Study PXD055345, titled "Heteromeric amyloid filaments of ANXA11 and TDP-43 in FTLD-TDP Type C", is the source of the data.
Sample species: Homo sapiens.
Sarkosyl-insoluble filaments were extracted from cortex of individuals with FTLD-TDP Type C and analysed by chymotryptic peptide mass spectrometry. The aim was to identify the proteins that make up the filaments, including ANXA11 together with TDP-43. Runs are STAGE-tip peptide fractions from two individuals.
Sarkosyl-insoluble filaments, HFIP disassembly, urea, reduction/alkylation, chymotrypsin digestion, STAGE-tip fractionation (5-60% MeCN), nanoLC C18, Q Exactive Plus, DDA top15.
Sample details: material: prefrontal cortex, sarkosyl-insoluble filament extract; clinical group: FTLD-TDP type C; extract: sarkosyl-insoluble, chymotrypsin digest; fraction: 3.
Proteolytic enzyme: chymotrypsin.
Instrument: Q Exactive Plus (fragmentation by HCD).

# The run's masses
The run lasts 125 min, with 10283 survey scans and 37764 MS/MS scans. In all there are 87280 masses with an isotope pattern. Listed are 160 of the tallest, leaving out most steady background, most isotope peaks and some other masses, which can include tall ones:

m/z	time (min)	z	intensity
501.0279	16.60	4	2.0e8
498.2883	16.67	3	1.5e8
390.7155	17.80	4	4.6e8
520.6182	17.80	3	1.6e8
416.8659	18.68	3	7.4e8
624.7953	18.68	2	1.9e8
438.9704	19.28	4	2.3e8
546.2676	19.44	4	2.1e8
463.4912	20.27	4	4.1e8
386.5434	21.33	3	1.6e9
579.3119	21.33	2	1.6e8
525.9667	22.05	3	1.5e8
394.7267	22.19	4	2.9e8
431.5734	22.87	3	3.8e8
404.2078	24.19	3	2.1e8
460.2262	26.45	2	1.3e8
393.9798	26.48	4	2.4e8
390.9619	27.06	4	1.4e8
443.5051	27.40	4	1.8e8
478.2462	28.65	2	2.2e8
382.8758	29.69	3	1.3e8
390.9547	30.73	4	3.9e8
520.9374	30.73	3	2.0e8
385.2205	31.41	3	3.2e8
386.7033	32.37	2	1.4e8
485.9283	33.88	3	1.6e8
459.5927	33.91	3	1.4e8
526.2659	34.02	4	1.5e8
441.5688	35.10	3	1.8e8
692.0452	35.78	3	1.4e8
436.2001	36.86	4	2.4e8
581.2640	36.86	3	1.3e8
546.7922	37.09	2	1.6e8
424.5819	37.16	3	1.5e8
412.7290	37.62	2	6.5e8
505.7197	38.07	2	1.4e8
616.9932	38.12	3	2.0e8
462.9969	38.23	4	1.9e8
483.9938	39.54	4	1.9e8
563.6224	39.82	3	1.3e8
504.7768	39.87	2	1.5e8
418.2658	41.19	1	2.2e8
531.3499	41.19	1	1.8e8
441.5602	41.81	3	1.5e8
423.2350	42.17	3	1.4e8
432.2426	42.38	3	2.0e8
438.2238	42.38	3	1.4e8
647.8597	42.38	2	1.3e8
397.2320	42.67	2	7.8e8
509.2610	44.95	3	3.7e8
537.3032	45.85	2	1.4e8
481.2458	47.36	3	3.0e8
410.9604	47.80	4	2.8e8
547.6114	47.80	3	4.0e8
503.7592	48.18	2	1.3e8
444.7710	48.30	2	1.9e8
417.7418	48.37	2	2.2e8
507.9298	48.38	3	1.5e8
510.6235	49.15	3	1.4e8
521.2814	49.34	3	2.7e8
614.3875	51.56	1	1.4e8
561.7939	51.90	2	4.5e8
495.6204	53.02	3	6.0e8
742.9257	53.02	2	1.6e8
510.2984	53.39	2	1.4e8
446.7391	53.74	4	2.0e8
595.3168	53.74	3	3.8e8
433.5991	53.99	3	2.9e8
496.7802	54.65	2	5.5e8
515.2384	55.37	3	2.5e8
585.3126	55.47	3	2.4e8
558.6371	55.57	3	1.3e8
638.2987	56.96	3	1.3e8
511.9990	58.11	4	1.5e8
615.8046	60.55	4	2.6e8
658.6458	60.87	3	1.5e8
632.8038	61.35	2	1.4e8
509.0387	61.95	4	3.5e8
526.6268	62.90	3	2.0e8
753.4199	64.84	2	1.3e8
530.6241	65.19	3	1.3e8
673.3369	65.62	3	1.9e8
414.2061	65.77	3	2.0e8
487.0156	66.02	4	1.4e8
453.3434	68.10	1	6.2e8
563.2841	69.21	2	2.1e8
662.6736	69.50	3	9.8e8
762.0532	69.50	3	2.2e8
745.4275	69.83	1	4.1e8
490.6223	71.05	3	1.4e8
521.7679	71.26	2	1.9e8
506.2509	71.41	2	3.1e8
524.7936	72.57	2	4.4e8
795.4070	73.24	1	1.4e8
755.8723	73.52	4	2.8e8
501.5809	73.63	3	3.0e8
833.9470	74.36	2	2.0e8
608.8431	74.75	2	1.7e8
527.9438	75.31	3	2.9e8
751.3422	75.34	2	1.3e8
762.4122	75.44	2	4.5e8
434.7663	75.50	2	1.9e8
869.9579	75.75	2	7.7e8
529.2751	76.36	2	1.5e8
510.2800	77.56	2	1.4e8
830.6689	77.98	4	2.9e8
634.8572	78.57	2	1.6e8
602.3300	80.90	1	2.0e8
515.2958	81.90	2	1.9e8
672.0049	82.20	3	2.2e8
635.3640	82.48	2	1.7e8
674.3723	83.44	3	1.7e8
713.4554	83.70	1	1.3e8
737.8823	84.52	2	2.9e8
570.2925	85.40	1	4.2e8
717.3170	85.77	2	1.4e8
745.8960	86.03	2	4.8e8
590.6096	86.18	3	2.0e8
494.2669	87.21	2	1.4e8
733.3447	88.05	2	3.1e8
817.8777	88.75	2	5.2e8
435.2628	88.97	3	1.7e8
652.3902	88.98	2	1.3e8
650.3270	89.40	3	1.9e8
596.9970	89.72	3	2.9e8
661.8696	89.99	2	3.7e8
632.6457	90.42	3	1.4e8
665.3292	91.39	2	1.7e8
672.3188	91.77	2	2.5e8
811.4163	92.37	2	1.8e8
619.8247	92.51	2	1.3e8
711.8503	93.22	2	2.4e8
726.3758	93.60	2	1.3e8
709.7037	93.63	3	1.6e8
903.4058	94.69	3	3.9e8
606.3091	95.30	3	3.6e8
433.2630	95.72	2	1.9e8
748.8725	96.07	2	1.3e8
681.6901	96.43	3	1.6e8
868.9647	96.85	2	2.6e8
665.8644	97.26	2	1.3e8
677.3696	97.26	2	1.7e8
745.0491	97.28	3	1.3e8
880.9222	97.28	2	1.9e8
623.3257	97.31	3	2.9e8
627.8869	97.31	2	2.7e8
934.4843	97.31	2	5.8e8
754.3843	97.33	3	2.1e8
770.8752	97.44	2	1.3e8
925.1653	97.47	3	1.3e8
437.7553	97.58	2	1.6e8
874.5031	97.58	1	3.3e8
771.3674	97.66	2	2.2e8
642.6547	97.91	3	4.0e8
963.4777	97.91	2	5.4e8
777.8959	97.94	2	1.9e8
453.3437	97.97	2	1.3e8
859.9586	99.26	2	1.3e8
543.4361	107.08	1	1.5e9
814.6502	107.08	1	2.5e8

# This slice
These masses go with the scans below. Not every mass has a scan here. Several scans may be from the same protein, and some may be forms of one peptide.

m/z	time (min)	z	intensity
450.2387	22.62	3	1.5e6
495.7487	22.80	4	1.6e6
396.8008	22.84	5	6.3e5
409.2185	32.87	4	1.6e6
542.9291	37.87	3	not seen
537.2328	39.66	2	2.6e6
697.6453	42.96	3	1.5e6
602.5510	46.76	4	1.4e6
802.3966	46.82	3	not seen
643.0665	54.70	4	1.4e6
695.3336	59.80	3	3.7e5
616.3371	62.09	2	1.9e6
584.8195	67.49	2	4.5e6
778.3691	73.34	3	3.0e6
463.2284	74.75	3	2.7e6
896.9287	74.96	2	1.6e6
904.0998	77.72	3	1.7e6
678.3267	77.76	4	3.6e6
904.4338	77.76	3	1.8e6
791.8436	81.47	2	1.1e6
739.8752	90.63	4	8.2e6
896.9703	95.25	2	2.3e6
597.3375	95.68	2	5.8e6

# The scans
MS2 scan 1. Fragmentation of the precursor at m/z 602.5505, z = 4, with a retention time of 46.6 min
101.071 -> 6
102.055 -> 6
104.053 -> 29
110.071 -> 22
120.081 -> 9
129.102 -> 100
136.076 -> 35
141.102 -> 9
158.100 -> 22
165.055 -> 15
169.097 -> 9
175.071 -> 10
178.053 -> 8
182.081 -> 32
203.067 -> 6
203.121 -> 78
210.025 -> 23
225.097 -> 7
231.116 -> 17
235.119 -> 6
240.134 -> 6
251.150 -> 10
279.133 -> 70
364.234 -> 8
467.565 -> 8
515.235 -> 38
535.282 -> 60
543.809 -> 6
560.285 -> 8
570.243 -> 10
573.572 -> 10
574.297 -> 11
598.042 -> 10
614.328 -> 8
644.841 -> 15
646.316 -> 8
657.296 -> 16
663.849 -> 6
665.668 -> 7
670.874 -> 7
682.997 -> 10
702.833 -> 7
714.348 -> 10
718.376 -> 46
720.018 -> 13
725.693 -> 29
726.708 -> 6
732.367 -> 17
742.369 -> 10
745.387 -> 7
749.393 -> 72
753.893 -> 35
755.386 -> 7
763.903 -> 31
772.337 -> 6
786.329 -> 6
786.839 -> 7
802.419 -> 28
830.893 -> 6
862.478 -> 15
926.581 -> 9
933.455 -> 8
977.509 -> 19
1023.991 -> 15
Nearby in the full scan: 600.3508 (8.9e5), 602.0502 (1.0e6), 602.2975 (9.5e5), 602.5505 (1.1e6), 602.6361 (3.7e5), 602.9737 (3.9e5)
Identified fragments:
182.081 → y1 +Y
749.393 → y6
862.478 → y7 +I
977.509 → y8 +D
830.893 → y14++
1023.991 → y18++
682.997 → y18+++
725.693 → y19+++ +K
231.116 → b2 +MV
745.387 → b7
646.316 → b12++
515.235 → b14+++ +HD
732.367 → y6-NH3
203.121 → a2
101.071 → imm. Q
102.055 → imm. E
104.053 → imm. M
110.071 → imm. H
136.076 → imm. Y
Putative peptide: MVKSGLEEKSDSHDIPRVSQY with an M+2 precursor
Probability: 0.90
Close rivals: none

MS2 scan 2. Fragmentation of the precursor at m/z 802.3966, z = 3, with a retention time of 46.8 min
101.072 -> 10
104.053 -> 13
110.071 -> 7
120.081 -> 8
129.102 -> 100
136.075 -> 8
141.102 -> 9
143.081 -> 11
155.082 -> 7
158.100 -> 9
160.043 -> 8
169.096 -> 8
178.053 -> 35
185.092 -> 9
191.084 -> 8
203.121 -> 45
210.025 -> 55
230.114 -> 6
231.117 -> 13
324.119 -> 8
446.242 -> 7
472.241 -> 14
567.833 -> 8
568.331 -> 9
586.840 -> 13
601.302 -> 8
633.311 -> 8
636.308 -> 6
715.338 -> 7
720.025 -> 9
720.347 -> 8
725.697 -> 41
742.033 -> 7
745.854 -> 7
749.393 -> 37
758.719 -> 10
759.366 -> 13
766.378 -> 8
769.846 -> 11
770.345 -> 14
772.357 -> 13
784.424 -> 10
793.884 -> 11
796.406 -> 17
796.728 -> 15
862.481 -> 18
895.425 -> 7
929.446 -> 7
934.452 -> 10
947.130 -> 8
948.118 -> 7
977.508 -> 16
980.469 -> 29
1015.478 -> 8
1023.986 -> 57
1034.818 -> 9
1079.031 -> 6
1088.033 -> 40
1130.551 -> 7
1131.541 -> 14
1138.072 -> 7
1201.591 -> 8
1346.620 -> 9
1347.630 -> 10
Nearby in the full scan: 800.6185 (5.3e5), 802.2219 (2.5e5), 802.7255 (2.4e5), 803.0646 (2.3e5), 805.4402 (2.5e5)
Identified fragments:
749.393 → y6
862.481 → y7 +I
977.508 → y8 +D
1201.591 → y10 +SH
601.302 → y10++
766.378 → y13++ +KSD
895.425 → y15++ +EE
980.469 → y17++ +GL
1023.986 → y18++ +S
1088.033 → y19++ +K
725.697 → y19+++
758.719 → y20+++ +V
231.117 → b2 +MV
446.242 → b4 +KS
772.357 → b14++
1015.478 → y18-NH3++
1079.031 → y19-H2O++
203.121 → a2
796.406 → precursor-H2O+++
796.728 → precursor-NH3+++
101.072 → imm. Q
104.053 → imm. M
110.071 → imm. H
136.075 → imm. Y
Putative peptide: MVKSGLEEKSDSHDIPRVSQY
Probability: 0.90
Close rivals: none

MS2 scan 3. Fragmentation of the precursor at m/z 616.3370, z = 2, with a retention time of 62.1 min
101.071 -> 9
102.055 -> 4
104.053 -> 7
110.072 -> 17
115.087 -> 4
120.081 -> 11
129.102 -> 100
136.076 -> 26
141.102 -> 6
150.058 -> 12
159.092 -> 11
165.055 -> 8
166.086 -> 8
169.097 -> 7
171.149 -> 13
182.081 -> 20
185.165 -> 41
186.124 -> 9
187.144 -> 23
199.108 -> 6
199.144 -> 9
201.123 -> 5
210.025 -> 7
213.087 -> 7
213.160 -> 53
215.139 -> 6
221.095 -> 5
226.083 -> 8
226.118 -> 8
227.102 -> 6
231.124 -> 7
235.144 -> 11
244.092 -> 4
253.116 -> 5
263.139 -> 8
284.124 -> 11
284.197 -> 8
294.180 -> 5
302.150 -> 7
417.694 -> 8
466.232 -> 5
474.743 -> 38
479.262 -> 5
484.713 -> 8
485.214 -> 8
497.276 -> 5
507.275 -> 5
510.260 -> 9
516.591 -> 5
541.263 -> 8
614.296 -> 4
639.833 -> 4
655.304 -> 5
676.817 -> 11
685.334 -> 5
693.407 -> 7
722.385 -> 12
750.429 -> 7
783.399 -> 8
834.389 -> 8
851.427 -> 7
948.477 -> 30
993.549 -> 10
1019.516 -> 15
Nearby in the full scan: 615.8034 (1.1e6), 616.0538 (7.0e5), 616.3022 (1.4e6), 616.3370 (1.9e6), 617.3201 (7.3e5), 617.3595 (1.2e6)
Identified fragments:
166.086 → y1 +F
294.180 → y2 +K
479.262 → y4 +AN
722.385 → y7 +GSV
851.427 → y8 +E
948.477 → y9 +P
474.743 → y9++
1019.516 → y10 +A
510.260 → y10++
213.160 → b2 +VL
284.197 → b3 +A
466.232 → y9-NH3++
185.165 → a2
284.124 → int(PEG)
541.263 → int(PEGSVA)
102.055 → imm. E
120.081 → imm. F
Putative peptide: VLAPEGSVANKF
Probability: 0.99
Close rivals: none

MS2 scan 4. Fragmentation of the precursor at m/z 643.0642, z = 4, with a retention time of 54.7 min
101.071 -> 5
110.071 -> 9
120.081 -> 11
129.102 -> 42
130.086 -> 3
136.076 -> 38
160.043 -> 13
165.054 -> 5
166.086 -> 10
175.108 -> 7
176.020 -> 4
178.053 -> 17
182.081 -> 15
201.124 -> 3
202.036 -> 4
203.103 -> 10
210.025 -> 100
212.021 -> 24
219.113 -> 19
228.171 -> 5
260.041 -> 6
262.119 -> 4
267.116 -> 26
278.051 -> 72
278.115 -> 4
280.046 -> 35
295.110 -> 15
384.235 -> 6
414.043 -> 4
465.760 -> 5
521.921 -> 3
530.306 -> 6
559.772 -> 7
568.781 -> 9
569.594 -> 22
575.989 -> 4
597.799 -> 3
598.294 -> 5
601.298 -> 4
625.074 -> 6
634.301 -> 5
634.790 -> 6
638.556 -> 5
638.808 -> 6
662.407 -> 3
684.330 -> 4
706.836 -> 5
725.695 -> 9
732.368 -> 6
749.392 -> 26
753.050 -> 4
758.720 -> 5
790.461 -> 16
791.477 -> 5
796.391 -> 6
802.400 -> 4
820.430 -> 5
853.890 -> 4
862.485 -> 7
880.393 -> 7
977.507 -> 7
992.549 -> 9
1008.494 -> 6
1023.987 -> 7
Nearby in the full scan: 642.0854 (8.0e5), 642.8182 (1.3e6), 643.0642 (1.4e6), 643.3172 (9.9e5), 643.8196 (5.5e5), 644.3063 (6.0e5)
Identified fragments:
182.081 → y1 +Y
749.392 → y6
862.485 → y7 +I
977.507 → y8 +D
601.298 → y10++ +SH
1023.987 → y18++
725.695 → y19+++ +K
758.720 → y20+++ +V
802.400 → y21+++ +M
295.110 → b2 +YM
684.330 → b12++
853.890 → b15++ +SHD
569.594 → b15+++
796.391 → b21+++
732.368 → y6-NH3
267.116 → a2
638.556 → precursor-NH3++++
101.071 → imm. Q
110.071 → imm. H
136.076 → imm. Y
638.808 → precursor-NH3++++ 13C
Putative peptide: YMVKSGLEEKSDSHDIPRVSQY with an M+1 precursor
Probability: 0.90
Close rivals: none

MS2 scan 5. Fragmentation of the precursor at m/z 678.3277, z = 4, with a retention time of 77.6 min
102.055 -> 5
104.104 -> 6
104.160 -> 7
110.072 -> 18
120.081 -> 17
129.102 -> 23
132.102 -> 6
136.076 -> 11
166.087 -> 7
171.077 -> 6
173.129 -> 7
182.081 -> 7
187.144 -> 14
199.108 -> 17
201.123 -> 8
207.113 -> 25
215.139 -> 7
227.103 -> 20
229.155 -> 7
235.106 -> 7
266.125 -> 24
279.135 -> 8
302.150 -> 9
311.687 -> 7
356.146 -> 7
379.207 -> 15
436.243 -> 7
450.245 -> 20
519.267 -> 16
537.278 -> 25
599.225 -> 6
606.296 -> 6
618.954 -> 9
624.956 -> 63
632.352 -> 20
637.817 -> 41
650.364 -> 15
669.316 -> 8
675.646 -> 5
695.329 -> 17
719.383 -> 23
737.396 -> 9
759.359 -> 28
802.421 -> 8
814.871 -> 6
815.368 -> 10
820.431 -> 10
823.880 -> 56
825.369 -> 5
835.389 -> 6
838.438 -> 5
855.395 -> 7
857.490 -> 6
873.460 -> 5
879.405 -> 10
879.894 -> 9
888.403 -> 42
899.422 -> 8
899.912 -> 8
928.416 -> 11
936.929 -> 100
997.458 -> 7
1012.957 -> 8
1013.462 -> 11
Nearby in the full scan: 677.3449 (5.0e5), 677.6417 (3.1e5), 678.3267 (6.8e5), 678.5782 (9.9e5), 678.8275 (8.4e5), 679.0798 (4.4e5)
Identified fragments:
182.081 → y1 +Y
637.817 → y9++
695.329 → y10++ +D
759.359 → y11++ +Q
823.880 → y12++ +E
888.403 → y13++ +E
936.929 → y14++ +P
624.956 → y14+++
266.125 → b3 +GAH
379.207 → b4 +L
450.245 → b5 +A
537.278 → b6 +S
650.364 → b7 +I
737.396 → b8 +S
838.438 → b9 +T
814.871 → y12-H2O++
815.368 → y12-NH3++
879.405 → y13-H2O++
879.894 → y13-NH3++
928.416 → y14-NH3++
519.267 → b6-H2O
632.352 → b7-H2O
719.383 → b8-H2O
820.431 → b9-H2O
173.129 → int(SI-CO)
199.108 → int(TP)
201.123 → int(SI)
227.103 → int(PE)
356.146 → int(PEE)
102.055 → imm. E
110.072 → imm. H
120.081 → imm. F
136.076 → imm. Y
Putative peptide: GAHLASISTPEEQDFINNRYREY
Probability: 0.99
Close rivals: none

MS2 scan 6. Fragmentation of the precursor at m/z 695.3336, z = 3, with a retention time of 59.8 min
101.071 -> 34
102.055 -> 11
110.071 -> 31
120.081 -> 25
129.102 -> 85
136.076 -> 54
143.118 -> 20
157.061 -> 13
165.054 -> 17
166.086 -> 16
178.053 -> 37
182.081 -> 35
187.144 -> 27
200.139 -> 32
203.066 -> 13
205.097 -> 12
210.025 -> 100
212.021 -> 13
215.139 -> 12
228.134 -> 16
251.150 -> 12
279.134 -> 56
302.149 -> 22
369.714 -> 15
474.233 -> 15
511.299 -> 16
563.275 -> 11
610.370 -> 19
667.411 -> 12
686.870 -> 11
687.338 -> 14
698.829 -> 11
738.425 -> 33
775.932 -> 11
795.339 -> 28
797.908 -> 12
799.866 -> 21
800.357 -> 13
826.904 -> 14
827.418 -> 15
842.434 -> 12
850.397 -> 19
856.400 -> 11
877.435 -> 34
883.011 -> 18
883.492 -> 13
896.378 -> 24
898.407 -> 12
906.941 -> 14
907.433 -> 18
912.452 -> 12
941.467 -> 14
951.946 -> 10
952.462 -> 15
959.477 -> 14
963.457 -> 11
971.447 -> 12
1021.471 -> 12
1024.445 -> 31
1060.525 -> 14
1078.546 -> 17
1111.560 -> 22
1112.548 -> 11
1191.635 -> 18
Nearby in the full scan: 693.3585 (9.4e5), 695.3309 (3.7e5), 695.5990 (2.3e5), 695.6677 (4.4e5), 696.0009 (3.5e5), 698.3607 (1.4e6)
Identified fragments:
182.081 → y1 +Y
795.339 → y6
896.378 → y7 +T
1024.445 → y8 +Q
826.904 → y13++
877.435 → y14++ +T
941.467 → y15++ +Q
203.066 → b2 +SD
687.338 → b6
850.397 → b7 +Y
474.233 → b8++ +P
1060.525 → b9 +I
951.946 → b16++
827.418 → b14-H2O++
101.071 → imm. Q
102.055 → imm. E
136.076 → imm. Y
Putative peptide: SDQTVRYPIQTPREAC[Carbamidomethyl]Y
Probability: 0.99
Close rivals: none

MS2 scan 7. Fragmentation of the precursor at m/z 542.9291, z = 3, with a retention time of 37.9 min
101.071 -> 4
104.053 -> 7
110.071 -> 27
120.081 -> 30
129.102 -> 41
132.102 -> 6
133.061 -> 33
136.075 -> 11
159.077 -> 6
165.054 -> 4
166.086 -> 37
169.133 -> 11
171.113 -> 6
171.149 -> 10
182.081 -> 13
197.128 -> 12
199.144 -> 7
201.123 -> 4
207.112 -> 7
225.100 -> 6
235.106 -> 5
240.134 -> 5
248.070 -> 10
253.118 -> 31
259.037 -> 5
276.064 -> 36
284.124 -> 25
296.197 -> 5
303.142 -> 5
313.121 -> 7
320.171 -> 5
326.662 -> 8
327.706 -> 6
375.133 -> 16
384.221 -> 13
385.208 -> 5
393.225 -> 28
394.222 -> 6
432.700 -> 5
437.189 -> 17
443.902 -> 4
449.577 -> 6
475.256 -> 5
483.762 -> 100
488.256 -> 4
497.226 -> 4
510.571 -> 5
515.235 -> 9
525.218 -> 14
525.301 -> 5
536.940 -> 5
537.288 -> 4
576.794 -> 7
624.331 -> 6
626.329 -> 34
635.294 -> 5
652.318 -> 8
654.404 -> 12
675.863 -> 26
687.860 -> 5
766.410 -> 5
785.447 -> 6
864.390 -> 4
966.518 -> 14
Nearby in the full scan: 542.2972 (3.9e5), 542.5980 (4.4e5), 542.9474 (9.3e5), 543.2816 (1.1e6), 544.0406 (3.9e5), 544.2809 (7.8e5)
Identified fragments:
182.081 → y1 +Y
313.121 → y2 +M
966.518 → y8
483.762 → y8++
576.794 → y10++ +AD
626.329 → y11++ +V
675.863 → y12++ +V
276.064 → b2 +DC[Carbamidomethyl]
375.133 → b3 +V
248.070 → a2
284.124 → int(ADP)
385.208 → int(VVAD)
654.404 → int(PRKGSK)
104.053 → imm. M
136.075 → imm. Y
Putative peptide: DC[Carbamidomethyl]VVADPRKGSKMY with an M+1 precursor
Probability: 0.90
Close rivals: none

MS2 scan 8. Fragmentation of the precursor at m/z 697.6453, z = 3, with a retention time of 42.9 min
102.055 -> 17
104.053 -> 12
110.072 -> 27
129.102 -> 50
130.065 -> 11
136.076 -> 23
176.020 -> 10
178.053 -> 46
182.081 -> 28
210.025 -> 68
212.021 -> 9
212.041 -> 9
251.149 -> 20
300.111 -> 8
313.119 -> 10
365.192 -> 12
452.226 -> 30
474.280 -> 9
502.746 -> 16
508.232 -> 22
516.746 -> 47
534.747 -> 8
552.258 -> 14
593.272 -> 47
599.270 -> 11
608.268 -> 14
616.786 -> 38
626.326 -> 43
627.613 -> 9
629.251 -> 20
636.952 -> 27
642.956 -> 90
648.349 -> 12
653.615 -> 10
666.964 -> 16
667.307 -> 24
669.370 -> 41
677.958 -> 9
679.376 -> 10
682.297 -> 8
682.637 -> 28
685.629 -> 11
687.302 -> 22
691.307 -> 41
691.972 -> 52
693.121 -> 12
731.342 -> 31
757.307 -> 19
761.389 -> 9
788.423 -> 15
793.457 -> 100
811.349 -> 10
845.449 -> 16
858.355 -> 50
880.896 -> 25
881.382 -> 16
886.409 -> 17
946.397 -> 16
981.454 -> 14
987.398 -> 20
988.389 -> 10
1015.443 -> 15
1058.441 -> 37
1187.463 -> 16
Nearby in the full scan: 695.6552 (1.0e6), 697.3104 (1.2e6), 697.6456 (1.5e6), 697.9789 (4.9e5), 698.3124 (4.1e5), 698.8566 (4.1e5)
Identified fragments:
182.081 → y1 +Y
313.119 → y2 +M
629.251 → y4 +C[Carbamidomethyl]R
757.307 → y5 +Q
858.355 → y6 +T
987.398 → y7 +E
1058.441 → y8 +A
1187.463 → y9 +E
251.149 → b4++
452.226 → b7++ +SWE
516.746 → b8++ +E
552.258 → b9++ +A
616.786 → b10++ +E
667.307 → b11++ +T
731.342 → b12++ +Q
811.349 → b13++ +C[Carbamidomethyl]
886.409 → b7-NH3
1015.443 → b8-NH3
508.232 → b8-NH3++
608.268 → b10-NH3++
880.896 → b14-NH3++
946.397 → b15-NH3++
691.307 → precursor-H2O+++
102.055 → imm. E
104.053 → imm. M
136.076 → imm. Y
Putative peptide: STRRSWEEAETQC[Carbamidomethyl]RMY with an M+1 precursor
Probability: 0.99
Close rivals: none

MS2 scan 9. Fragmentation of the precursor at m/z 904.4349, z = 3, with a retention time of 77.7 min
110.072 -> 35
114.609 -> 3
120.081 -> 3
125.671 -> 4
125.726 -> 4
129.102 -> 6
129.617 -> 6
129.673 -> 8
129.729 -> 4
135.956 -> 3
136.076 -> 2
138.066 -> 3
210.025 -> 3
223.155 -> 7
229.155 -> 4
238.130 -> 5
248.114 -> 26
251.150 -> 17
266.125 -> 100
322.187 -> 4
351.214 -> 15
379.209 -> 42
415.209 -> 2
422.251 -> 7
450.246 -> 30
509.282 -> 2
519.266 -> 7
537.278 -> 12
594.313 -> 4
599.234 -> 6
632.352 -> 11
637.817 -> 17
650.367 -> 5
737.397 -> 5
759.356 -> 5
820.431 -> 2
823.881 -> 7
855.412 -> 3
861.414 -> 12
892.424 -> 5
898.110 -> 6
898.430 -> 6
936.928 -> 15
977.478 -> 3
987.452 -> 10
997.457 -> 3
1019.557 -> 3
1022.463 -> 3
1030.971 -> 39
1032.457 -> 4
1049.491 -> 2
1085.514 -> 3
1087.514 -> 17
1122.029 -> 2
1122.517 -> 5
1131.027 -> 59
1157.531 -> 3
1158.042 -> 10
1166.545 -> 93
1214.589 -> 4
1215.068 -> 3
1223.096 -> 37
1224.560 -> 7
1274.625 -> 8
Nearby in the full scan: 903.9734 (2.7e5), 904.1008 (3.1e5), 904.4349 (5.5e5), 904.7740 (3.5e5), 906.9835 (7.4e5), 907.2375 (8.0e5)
Identified fragments:
1274.625 → y9
637.817 → y9++
759.356 → y11++ +QD
823.881 → y12++ +E
936.928 → y14++ +PE
987.452 → y15++ +T
1030.971 → y16++ +S
1087.514 → y17++ +I
1131.027 → y18++ +S
1166.545 → y19++ +A
1223.096 → y20++ +L
861.414 → y21+++ +H
266.125 → b3 +GAH
379.209 → b4 +L
450.246 → b5 +A
537.278 → b6 +S
650.367 → b7 +I
737.397 → b8 +S
997.457 → y7-NH3
1022.463 → y16-NH3++
1122.029 → y18-H2O++
1157.531 → y19-H2O++
1158.042 → y19-NH3++
248.114 → b3-H2O
519.266 → b6-H2O
632.352 → b7-H2O
820.431 → b9-H2O
238.130 → a3
351.214 → a4
422.251 → a5
509.282 → a6
898.430 → precursor-NH3+++
223.155 → int(HL-CO)
251.150 → int(HL)
322.187 → int(AHL)
599.234 → int(PEEQD)
110.072 → imm. H
120.081 → imm. F
136.076 → imm. Y
Putative peptide: GAHLASISTPEEQDFINNRYREY with an M+1 precursor
Probability: 0.99
Close rivals: none

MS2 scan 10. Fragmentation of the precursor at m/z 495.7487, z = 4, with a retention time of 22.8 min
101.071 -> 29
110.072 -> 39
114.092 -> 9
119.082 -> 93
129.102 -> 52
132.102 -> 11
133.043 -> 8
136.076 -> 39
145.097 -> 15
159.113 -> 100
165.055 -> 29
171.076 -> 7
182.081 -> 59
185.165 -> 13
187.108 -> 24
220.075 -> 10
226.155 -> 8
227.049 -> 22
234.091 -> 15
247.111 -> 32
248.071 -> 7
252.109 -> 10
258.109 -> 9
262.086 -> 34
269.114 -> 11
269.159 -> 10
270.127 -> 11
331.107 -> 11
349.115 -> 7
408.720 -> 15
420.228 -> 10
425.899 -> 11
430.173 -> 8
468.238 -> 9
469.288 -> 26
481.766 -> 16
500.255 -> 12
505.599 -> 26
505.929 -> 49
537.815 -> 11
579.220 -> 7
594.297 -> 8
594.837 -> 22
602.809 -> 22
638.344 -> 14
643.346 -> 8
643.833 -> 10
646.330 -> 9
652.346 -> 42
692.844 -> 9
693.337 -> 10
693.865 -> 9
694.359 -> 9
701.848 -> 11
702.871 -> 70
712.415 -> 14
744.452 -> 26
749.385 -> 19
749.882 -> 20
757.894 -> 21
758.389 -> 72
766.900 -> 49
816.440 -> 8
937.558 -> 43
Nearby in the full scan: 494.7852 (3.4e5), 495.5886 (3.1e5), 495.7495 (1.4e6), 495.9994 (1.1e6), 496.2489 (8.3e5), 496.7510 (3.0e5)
Identified fragments:
132.102 → y1 +L
269.159 → y2 +H
712.415 → y6
937.558 → y8 +PK
469.288 → y8++
537.815 → y9++ +H
594.837 → y10++ +N
652.346 → y11++ +D
702.871 → y12++ +T
766.900 → y13++ +Q
816.440 → y14++ +V
408.720 → y14++++
262.086 → b2 +TC[Carbamidomethyl]
349.115 → b3 +S
114.092 → y1-H2O
643.346 → y11-H2O++
643.833 → y11-NH3++
693.865 → y12-H2O++
694.359 → y12-NH3++
757.894 → y13-H2O++
758.389 → y13-NH3++
331.107 → b3-H2O
430.173 → b4-H2O
234.091 → a2
101.071 → imm. Q
110.072 → imm. H
133.043 → imm. C(cam)
Putative peptide: TC[Carbamidomethyl]SVQTDNHPKTSRVHL
Probability: 0.99
Close rivals: none

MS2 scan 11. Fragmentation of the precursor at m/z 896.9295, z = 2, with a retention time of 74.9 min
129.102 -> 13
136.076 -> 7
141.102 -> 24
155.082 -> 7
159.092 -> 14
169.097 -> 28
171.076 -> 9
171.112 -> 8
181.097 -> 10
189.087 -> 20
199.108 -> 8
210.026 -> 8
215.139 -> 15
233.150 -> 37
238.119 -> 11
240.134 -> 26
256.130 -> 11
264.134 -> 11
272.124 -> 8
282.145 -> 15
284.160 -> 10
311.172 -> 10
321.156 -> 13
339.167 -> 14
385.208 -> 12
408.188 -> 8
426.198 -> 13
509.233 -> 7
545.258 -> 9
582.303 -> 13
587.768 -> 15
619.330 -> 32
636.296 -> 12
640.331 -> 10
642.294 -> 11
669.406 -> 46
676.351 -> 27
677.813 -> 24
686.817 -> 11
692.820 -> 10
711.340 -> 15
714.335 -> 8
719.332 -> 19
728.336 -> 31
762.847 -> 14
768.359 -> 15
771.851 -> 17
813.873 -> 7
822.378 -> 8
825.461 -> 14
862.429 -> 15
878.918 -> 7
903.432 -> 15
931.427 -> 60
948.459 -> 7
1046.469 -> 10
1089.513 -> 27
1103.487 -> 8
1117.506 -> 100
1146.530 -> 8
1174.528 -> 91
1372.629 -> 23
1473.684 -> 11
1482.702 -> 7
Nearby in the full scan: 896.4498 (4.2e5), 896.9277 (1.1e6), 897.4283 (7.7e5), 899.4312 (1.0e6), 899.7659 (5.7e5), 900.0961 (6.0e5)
Identified fragments:
233.150 → y2 +TL
619.330 → y6
676.351 → y7 +G
862.429 → y8 +W
169.097 → b2 +AP
240.134 → b3 +A
311.172 → b4 +A
426.198 → b5 +D
582.303 → b6 +R
711.340 → b7 +E
768.359 → b8 +G
931.427 → b9 +Y
1117.506 → b10 +W
1174.528 → b11 +G
587.768 → b11++
636.296 → b12++ +P
1372.629 → b13 +T
686.817 → b13++
1473.684 → b14 +T
215.139 → y2-H2O
408.188 → b5-H2O
677.813 → b13-H2O++
728.336 → b14-H2O++
771.851 → b15-H2O++
822.378 → b16-H2O++
141.102 → a2
903.432 → a9
1089.513 → a10
1146.530 → a11
155.082 → int(GP)
171.076 → int(TS-H2O)
171.112 → int(PT-CO)
181.097 → int(PT-H2O)
189.087 → int(TS)
199.108 → int(PT)
238.119 → int(GPT-H2O)
256.130 → int(GPT)
136.076 → imm. Y
159.092 → imm. W
Putative peptide: APAADREGYWGPTTSTL
Probability: 0.99
Close rivals: none

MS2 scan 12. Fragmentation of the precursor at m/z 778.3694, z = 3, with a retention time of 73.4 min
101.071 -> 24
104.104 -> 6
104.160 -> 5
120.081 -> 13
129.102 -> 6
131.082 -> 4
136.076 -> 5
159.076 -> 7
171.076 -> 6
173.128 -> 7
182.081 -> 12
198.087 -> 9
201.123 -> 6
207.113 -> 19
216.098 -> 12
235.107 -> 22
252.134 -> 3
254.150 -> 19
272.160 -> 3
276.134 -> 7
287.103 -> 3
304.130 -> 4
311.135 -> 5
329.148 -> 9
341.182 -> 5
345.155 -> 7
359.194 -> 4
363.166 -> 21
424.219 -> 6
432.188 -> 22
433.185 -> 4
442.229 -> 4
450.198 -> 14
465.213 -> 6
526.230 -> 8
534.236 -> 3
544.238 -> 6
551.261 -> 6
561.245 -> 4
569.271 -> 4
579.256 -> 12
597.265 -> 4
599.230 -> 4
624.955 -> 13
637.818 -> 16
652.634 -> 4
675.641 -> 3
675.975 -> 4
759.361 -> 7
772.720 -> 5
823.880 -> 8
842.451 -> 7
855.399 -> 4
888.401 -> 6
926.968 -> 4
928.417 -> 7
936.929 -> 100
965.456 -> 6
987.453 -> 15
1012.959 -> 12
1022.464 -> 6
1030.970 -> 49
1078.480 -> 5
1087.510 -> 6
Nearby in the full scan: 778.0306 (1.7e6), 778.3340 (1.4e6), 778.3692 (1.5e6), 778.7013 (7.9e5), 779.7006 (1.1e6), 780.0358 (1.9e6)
Identified fragments:
182.081 → y1 +Y
637.818 → y9++
759.361 → y11++ +QD
823.880 → y12++ +E
888.401 → y13++ +E
936.929 → y14++ +P
987.453 → y15++ +T
1030.970 → y16++ +S
1087.510 → y17++ +I
159.076 → b2 +AS
272.160 → b3 +I
359.194 → b4 +S
450.198 → y3-NH3
928.417 → y14-NH3++
1022.464 → y16-NH3++
254.150 → b3-H2O
341.182 → b4-H2O
442.229 → b5-H2O
131.082 → a2
173.128 → int(SI-CO)
201.123 → int(SI)
599.230 → int(PEEQD)
101.071 → imm. Q
120.081 → imm. F
136.076 → imm. Y
Putative peptide: ASISTPEEQDFINNRYREY with an M+1 precursor
Probability: 0.99
Close rivals: none

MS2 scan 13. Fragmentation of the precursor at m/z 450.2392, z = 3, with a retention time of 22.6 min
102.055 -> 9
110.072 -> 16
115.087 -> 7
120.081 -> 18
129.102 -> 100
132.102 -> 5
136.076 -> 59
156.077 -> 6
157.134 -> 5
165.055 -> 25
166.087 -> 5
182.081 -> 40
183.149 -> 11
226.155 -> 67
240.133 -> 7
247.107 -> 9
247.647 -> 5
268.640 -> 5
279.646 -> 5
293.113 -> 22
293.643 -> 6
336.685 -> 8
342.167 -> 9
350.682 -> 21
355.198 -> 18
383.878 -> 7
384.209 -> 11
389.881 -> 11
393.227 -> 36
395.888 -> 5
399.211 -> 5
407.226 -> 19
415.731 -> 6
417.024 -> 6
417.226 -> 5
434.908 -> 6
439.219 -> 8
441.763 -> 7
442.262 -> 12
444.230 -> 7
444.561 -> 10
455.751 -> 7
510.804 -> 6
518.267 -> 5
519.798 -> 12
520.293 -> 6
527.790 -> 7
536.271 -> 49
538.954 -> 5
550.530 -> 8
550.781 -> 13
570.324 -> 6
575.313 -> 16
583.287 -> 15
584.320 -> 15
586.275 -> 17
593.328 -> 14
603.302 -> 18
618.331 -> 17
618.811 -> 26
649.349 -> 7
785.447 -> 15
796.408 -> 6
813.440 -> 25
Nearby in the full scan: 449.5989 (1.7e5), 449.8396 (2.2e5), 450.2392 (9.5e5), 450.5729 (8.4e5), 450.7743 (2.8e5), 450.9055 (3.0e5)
Identified fragments:
182.081 → y1 +Y
439.219 → y3 +KE
536.271 → y4 +P
268.640 → y4++
649.349 → y5 +L
603.302 → b5
350.682 → b6++ +P
813.440 → b7 +L
407.226 → b7++
455.751 → b8++ +P
519.798 → b9++ +K
584.320 → b10++ +E
293.113 → y2-H2O
586.275 → b5-NH3
293.643 → b5-NH3++
342.167 → b6-NH3++
796.408 → b7-NH3
575.313 → b10-H2O++
785.447 → a7
444.561 → precursor-NH3+++
355.198 → int(PKE)
102.055 → imm. E
136.076 → imm. Y
Putative peptide: KRC[Carbamidomethyl]TGPLPKEY
Probability: 0.99
Close rivals: none

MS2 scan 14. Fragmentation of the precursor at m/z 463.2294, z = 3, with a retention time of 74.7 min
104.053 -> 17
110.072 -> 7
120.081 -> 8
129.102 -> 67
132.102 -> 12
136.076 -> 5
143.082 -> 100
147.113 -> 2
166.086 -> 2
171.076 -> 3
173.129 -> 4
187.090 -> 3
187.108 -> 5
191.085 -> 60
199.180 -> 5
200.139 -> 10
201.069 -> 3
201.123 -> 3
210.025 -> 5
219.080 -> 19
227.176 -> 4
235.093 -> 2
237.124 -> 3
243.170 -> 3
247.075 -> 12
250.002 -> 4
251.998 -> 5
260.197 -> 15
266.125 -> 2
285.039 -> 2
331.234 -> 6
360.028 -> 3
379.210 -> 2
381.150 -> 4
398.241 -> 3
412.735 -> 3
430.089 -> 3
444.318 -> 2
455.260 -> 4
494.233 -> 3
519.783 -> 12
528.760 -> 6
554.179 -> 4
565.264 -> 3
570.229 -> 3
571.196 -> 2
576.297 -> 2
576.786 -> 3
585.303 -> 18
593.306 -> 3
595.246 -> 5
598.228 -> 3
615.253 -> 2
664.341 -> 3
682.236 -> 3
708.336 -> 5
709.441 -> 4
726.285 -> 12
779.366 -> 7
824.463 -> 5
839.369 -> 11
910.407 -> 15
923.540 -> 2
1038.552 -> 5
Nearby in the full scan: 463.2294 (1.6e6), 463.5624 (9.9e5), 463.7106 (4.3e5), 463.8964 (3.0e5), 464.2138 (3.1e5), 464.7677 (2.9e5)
Identified fragments:
132.102 → y1 +L
260.197 → y2 +K
331.234 → y3 +A
444.318 → y4 +I
709.441 → y6 +HQ
824.463 → y7 +D
412.735 → y7++
1038.552 → y9 +DV
519.783 → y9++
585.303 → y10++ +M
219.080 → b2 +SM
243.170 → y2-NH3
576.297 → y10-H2O++
576.786 → y10-NH3++
201.069 → b2-H2O
191.085 → a2
379.210 → int(HQI)
381.150 → int(DHQ)
494.233 → int(DHQI)
104.053 → imm. M
110.072 → imm. H
Putative peptide: SMMDVDHQIAKL
Probability: 0.99
Close rivals: none

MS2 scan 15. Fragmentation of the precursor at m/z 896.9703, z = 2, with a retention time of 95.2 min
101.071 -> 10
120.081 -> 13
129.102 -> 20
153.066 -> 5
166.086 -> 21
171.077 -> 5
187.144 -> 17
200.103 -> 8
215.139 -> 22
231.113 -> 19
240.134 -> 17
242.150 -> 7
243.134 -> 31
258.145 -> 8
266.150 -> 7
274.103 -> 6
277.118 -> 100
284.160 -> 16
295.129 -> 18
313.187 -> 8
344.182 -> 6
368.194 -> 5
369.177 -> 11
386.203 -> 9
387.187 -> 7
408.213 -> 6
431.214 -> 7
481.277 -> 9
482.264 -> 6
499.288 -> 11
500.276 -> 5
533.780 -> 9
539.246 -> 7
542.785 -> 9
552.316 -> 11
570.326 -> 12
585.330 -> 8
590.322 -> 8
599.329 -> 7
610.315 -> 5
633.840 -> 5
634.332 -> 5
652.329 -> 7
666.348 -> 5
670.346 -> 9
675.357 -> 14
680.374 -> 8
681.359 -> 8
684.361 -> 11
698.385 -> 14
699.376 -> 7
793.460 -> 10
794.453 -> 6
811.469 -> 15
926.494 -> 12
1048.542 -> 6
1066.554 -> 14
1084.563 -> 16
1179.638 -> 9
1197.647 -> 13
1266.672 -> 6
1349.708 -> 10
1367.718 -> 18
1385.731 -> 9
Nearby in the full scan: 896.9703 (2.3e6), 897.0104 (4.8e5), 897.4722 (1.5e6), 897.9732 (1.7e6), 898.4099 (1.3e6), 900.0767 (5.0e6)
Identified fragments:
166.086 → y1 +F
295.129 → y2 +E
408.213 → y3 +I
258.145 → b2 +EK
386.203 → b3 +Q
499.288 → b4 +L
570.326 → b5 +A
698.385 → b6 +Q
811.469 → b7 +I
926.494 → b8 +D
1084.563 → b10 +GT
542.785 → b10++
1197.647 → b11 +L
599.329 → b11++
1385.731 → b13 +ST
277.118 → y2-H2O
240.134 → b2-H2O
368.194 → b3-H2O
369.177 → b3-NH3
481.277 → b4-H2O
482.264 → b4-NH3
552.316 → b5-H2O
680.374 → b6-H2O
681.359 → b6-NH3
793.460 → b7-H2O
1066.554 → b10-H2O
533.780 → b10-H2O++
1179.638 → b11-H2O
590.322 → b11-H2O++
1266.672 → b12-H2O
633.840 → b12-H2O++
634.332 → b12-NH3++
1367.718 → b13-H2O
684.361 → b13-H2O++
187.144 → int(TL-CO)
200.103 → int(AQ)
215.139 → int(TL)
242.150 → int(QL)
243.134 → int(IE)
274.103 → int(DGT)
313.187 → int(QLA)
344.182 → int(TIE)
387.187 → int(IDGT)
431.214 → int(STIE)
101.071 → imm. Q
120.081 → imm. F
Putative peptide: EKQLAQIDGTLSTIEF
Probability: 0.99
Close rivals: none

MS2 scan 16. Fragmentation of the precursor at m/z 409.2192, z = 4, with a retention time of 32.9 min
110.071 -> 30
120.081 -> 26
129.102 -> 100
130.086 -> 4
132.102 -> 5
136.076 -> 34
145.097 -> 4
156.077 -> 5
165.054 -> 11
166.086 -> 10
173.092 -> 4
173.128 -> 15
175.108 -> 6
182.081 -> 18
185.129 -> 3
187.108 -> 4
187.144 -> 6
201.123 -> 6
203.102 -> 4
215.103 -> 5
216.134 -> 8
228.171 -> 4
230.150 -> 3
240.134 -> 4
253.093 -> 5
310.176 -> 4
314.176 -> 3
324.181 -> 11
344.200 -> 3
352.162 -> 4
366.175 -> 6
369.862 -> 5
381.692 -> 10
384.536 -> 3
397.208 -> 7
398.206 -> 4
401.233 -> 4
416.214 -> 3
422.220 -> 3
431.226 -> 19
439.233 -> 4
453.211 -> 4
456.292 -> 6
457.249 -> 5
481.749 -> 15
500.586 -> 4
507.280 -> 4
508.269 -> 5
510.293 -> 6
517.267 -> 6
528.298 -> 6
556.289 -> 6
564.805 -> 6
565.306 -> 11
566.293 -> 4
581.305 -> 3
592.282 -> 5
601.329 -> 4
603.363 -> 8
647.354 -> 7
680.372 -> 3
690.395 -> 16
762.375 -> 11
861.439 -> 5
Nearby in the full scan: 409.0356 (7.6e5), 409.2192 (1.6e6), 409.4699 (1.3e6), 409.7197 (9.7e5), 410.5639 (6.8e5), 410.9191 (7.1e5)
Identified fragments:
182.081 → y1 +Y
310.176 → y2 +K
397.208 → y3 +S
510.293 → y4 +L
647.354 → y5 +H
324.181 → y5++
762.375 → y6 +D
381.692 → y6++
861.439 → y7 +V
431.226 → y7++
481.749 → y8++ +T
517.267 → y9++ +A
228.171 → b2 +VK
601.329 → b6
422.220 → y7-H2O++
508.269 → y9-H2O++
352.162 → int(VDH)
366.175 → int(DHL)
453.211 → int(TVDH)
110.071 → imm. H
136.076 → imm. Y
Putative peptide: VKTTGNATVDHLSKY
Probability: 0.80
Close rivals: IKTSGNATVDHLSKY (confidence 0.15)

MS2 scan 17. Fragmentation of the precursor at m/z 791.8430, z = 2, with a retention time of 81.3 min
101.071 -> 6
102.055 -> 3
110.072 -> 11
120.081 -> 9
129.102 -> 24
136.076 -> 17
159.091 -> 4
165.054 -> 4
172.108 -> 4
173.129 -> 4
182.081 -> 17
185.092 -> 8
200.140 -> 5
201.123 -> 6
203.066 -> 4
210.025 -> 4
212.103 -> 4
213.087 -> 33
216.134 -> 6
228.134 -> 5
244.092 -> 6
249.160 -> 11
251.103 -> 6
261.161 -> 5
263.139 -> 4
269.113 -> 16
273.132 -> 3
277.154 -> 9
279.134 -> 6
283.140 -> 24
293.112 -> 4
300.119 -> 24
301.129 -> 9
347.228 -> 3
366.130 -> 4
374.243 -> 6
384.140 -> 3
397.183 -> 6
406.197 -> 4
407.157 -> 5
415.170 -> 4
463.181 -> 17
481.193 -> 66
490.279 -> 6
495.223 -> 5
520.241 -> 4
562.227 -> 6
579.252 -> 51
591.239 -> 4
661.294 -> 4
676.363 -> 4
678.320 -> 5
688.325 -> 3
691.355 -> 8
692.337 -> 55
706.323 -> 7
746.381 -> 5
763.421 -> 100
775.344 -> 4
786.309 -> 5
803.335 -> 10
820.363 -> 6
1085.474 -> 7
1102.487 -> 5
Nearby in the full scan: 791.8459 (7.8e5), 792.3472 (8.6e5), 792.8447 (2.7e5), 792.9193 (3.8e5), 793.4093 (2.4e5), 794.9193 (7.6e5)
Identified fragments:
182.081 → y1 +Y
269.113 → y2 +S
384.140 → y3 +D
481.193 → y4 +P
277.154 → b2 +LY
406.197 → b3 +E
520.241 → b4 +N
706.323 → b5 +W
820.363 → b6 +N
1102.487 → b9 +PGQ
251.103 → y2-H2O
366.130 → y3-H2O
463.181 → y4-H2O
591.239 → y5-H2O
803.335 → b6-NH3
1085.474 → b9-NH3
249.160 → a2
678.320 → a5
283.140 → int(PGQ)
300.119 → int(PDS)
397.183 → int(NPGQ)
407.157 → int(YEN)
415.170 → int(NWN)
495.223 → int(PGQPD)
101.071 → imm. Q
102.055 → imm. E
136.076 → imm. Y
159.091 → imm. W
Putative peptide: LYENWNPGQPDSY
Probability: 0.99
Close rivals: none

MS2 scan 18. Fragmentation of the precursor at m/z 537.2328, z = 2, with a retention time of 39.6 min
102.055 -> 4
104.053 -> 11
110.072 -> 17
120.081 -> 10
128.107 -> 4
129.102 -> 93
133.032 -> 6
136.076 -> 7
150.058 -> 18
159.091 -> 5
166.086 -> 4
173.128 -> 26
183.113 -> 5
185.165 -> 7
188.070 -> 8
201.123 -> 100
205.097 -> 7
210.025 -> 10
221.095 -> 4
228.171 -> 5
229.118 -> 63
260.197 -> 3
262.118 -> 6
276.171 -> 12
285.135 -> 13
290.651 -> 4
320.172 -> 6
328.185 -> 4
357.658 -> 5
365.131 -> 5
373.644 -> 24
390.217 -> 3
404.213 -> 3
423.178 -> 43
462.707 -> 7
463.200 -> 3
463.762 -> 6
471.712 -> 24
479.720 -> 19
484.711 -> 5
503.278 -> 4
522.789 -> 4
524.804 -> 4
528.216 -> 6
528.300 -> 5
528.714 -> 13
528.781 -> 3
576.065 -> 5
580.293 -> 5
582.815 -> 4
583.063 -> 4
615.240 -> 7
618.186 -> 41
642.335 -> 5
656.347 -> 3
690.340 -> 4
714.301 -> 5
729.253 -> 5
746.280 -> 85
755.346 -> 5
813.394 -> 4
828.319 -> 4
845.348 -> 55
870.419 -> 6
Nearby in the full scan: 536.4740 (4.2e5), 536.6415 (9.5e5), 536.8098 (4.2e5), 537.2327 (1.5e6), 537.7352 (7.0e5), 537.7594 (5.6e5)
Identified fragments: none made
Putative peptide: none found

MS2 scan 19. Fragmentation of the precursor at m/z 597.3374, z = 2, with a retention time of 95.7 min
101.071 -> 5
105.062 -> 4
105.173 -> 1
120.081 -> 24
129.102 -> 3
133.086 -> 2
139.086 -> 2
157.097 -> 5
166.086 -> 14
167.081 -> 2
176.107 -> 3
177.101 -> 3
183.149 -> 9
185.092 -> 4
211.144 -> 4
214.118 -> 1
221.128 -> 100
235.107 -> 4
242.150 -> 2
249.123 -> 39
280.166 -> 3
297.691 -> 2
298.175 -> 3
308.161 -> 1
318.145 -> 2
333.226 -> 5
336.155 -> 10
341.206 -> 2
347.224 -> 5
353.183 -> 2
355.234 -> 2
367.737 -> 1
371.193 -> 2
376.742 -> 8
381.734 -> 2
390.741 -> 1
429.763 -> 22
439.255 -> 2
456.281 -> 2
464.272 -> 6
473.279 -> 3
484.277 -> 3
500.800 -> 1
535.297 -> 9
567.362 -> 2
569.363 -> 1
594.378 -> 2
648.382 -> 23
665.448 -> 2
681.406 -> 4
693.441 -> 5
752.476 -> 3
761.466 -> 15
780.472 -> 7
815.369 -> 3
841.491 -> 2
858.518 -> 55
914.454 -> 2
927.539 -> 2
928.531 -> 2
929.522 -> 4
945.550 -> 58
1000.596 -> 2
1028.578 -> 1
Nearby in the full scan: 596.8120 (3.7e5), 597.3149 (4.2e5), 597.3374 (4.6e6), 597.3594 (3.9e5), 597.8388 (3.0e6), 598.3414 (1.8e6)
Identified fragments:
166.086 → y1 +F
535.297 → y4 +RNV
648.382 → y5 +L
761.466 → y6 +I
858.518 → y7 +P
429.763 → y7++
945.550 → y8 +S
473.279 → y8++
249.123 → b2 +TF
336.155 → b3 +S
929.522 → b8
841.491 → y7-NH3
927.539 → y8-H2O
928.531 → y8-NH3
464.272 → y8-H2O++
318.145 → b3-H2O
221.128 → a2
308.161 → a3
157.097 → int(SP-CO)
167.081 → int(SP-H2O)
183.149 → int(PI-CO)
185.092 → int(SP)
211.144 → int(PI)
214.118 → int(NV)
235.107 → int(FS)
280.166 → int(SPI-H2O)
298.175 → int(SPI)
693.441 → int(PILRNV)
120.081 → imm. F
Putative peptide: TFSPILRNVF
Probability: 0.99
Close rivals: none

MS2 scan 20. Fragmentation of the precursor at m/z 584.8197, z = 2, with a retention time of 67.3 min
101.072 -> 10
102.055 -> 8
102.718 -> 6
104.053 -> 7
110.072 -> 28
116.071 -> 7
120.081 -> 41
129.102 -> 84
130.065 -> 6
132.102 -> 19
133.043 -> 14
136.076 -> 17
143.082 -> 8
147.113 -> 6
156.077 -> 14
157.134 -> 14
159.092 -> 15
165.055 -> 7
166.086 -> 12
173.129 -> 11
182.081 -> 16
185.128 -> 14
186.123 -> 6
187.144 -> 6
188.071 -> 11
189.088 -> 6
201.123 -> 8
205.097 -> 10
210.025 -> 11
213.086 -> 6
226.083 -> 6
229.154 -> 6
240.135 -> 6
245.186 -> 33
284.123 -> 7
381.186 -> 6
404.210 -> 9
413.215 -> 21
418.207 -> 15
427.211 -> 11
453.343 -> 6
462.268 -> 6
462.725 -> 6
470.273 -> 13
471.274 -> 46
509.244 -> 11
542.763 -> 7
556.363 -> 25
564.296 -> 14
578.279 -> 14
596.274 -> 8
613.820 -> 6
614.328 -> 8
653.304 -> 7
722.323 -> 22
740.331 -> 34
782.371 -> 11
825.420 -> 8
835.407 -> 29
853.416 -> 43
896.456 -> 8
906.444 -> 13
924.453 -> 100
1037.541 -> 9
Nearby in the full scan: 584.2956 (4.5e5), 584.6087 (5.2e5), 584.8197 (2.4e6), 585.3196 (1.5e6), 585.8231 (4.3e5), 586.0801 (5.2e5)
Identified fragments:
132.102 → y1 +L
245.186 → y2 +L
143.082 → b2 +AA
381.186 → b4 +TH
509.244 → b5 +Q
596.274 → b6 +S
653.304 → b7 +G
740.331 → b8 +S
853.416 → b9 +L
427.211 → b9++
924.453 → b10 +A
462.725 → b10++
1037.541 → b11 +L
722.323 → b8-H2O
835.407 → b9-H2O
418.207 → b9-H2O++
906.444 → b10-H2O
825.420 → a9
896.456 → a10
157.134 → int(LA-CO)
173.129 → int(SL-CO)
185.128 → int(LA)
201.123 → int(SL)
101.072 → imm. Q
110.072 → imm. H
Putative peptide: AATHQSGSLALL
Probability: 0.99
Close rivals: none

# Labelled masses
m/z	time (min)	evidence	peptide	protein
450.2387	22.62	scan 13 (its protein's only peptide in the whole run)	KRC[Carbamidomethyl]TGPLPKEY	SNX9 (rests on one peptide)
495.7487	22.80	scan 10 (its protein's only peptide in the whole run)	TC[Carbamidomethyl]SVQTDNHPKTSRVHL	OPCML (or a close relative) (rests on one peptide)
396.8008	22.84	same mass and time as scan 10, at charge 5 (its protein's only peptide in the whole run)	TC[Carbamidomethyl]SVQTDNHPKTSRVHL	OPCML (or a close relative) (rests on one peptide)
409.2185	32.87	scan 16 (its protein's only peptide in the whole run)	VKTTGNATVDHLSKY (uncertain)	RING1, if the peptide is right (rests on one peptide)
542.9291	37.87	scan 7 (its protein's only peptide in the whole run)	DC[Carbamidomethyl]VVADPRKGSKMY with an M+1 precursor	SNX9 (rests on one peptide)
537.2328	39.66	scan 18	no label	-
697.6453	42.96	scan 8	STRRSWEEAETQC[Carbamidomethyl]RMY with an M+1 precursor	BCAN
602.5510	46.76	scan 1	MVKSGLEEKSDSHDIPRVSQY with an M+2 precursor	COX15
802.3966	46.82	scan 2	MVKSGLEEKSDSHDIPRVSQY	COX15
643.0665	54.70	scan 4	YMVKSGLEEKSDSHDIPRVSQY with an M+1 precursor	COX15
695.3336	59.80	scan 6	SDQTVRYPIQTPREAC[Carbamidomethyl]Y	BCAN
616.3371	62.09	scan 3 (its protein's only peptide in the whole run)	VLAPEGSVANKF	G3BP1 (rests on one peptide)
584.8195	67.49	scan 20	AATHQSGSLALL	COX15
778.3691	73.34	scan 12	ASISTPEEQDFINNRYREY with an M+1 precursor	BCAN
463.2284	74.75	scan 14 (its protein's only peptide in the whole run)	SMMDVDHQIAKL	CCT5 (rests on one peptide)
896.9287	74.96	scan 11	APAADREGYWGPTTSTL	ACER3
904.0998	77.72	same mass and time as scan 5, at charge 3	GAHLASISTPEEQDFINNRYREY	BCAN
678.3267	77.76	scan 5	GAHLASISTPEEQDFINNRYREY	BCAN
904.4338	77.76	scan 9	GAHLASISTPEEQDFINNRYREY with an M+1 precursor	BCAN
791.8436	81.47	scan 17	LYENWNPGQPDSY	BCAN
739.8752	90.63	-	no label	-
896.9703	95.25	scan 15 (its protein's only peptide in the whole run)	EKQLAQIDGTLSTIEF	CHMP4B (or a close relative) (rests on one peptide)
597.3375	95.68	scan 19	TFSPILRNVF	COX15

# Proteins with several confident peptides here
- Scans 1, 2, 4, 19 and 20: 4 peptides of Heme A synthase COX15 (COX15, Q7KZN9). These scans cover residues 200-221, 307-316 and 384-395 of its 410 residues.
- Scans 5, 6, 8, 9, 12 and 17: 5 peptides of Brevican core protein (BCAN, Q96GW7). These scans cover residues 209-225, 704-742 and 765-777 of its 911 residues.
- Scans 7 and 13: 2 peptides of Sorting nexin-9 (SNX9, Q9Y5X1). These scans cover residues 251-264 and 425-435 of its 595 residues.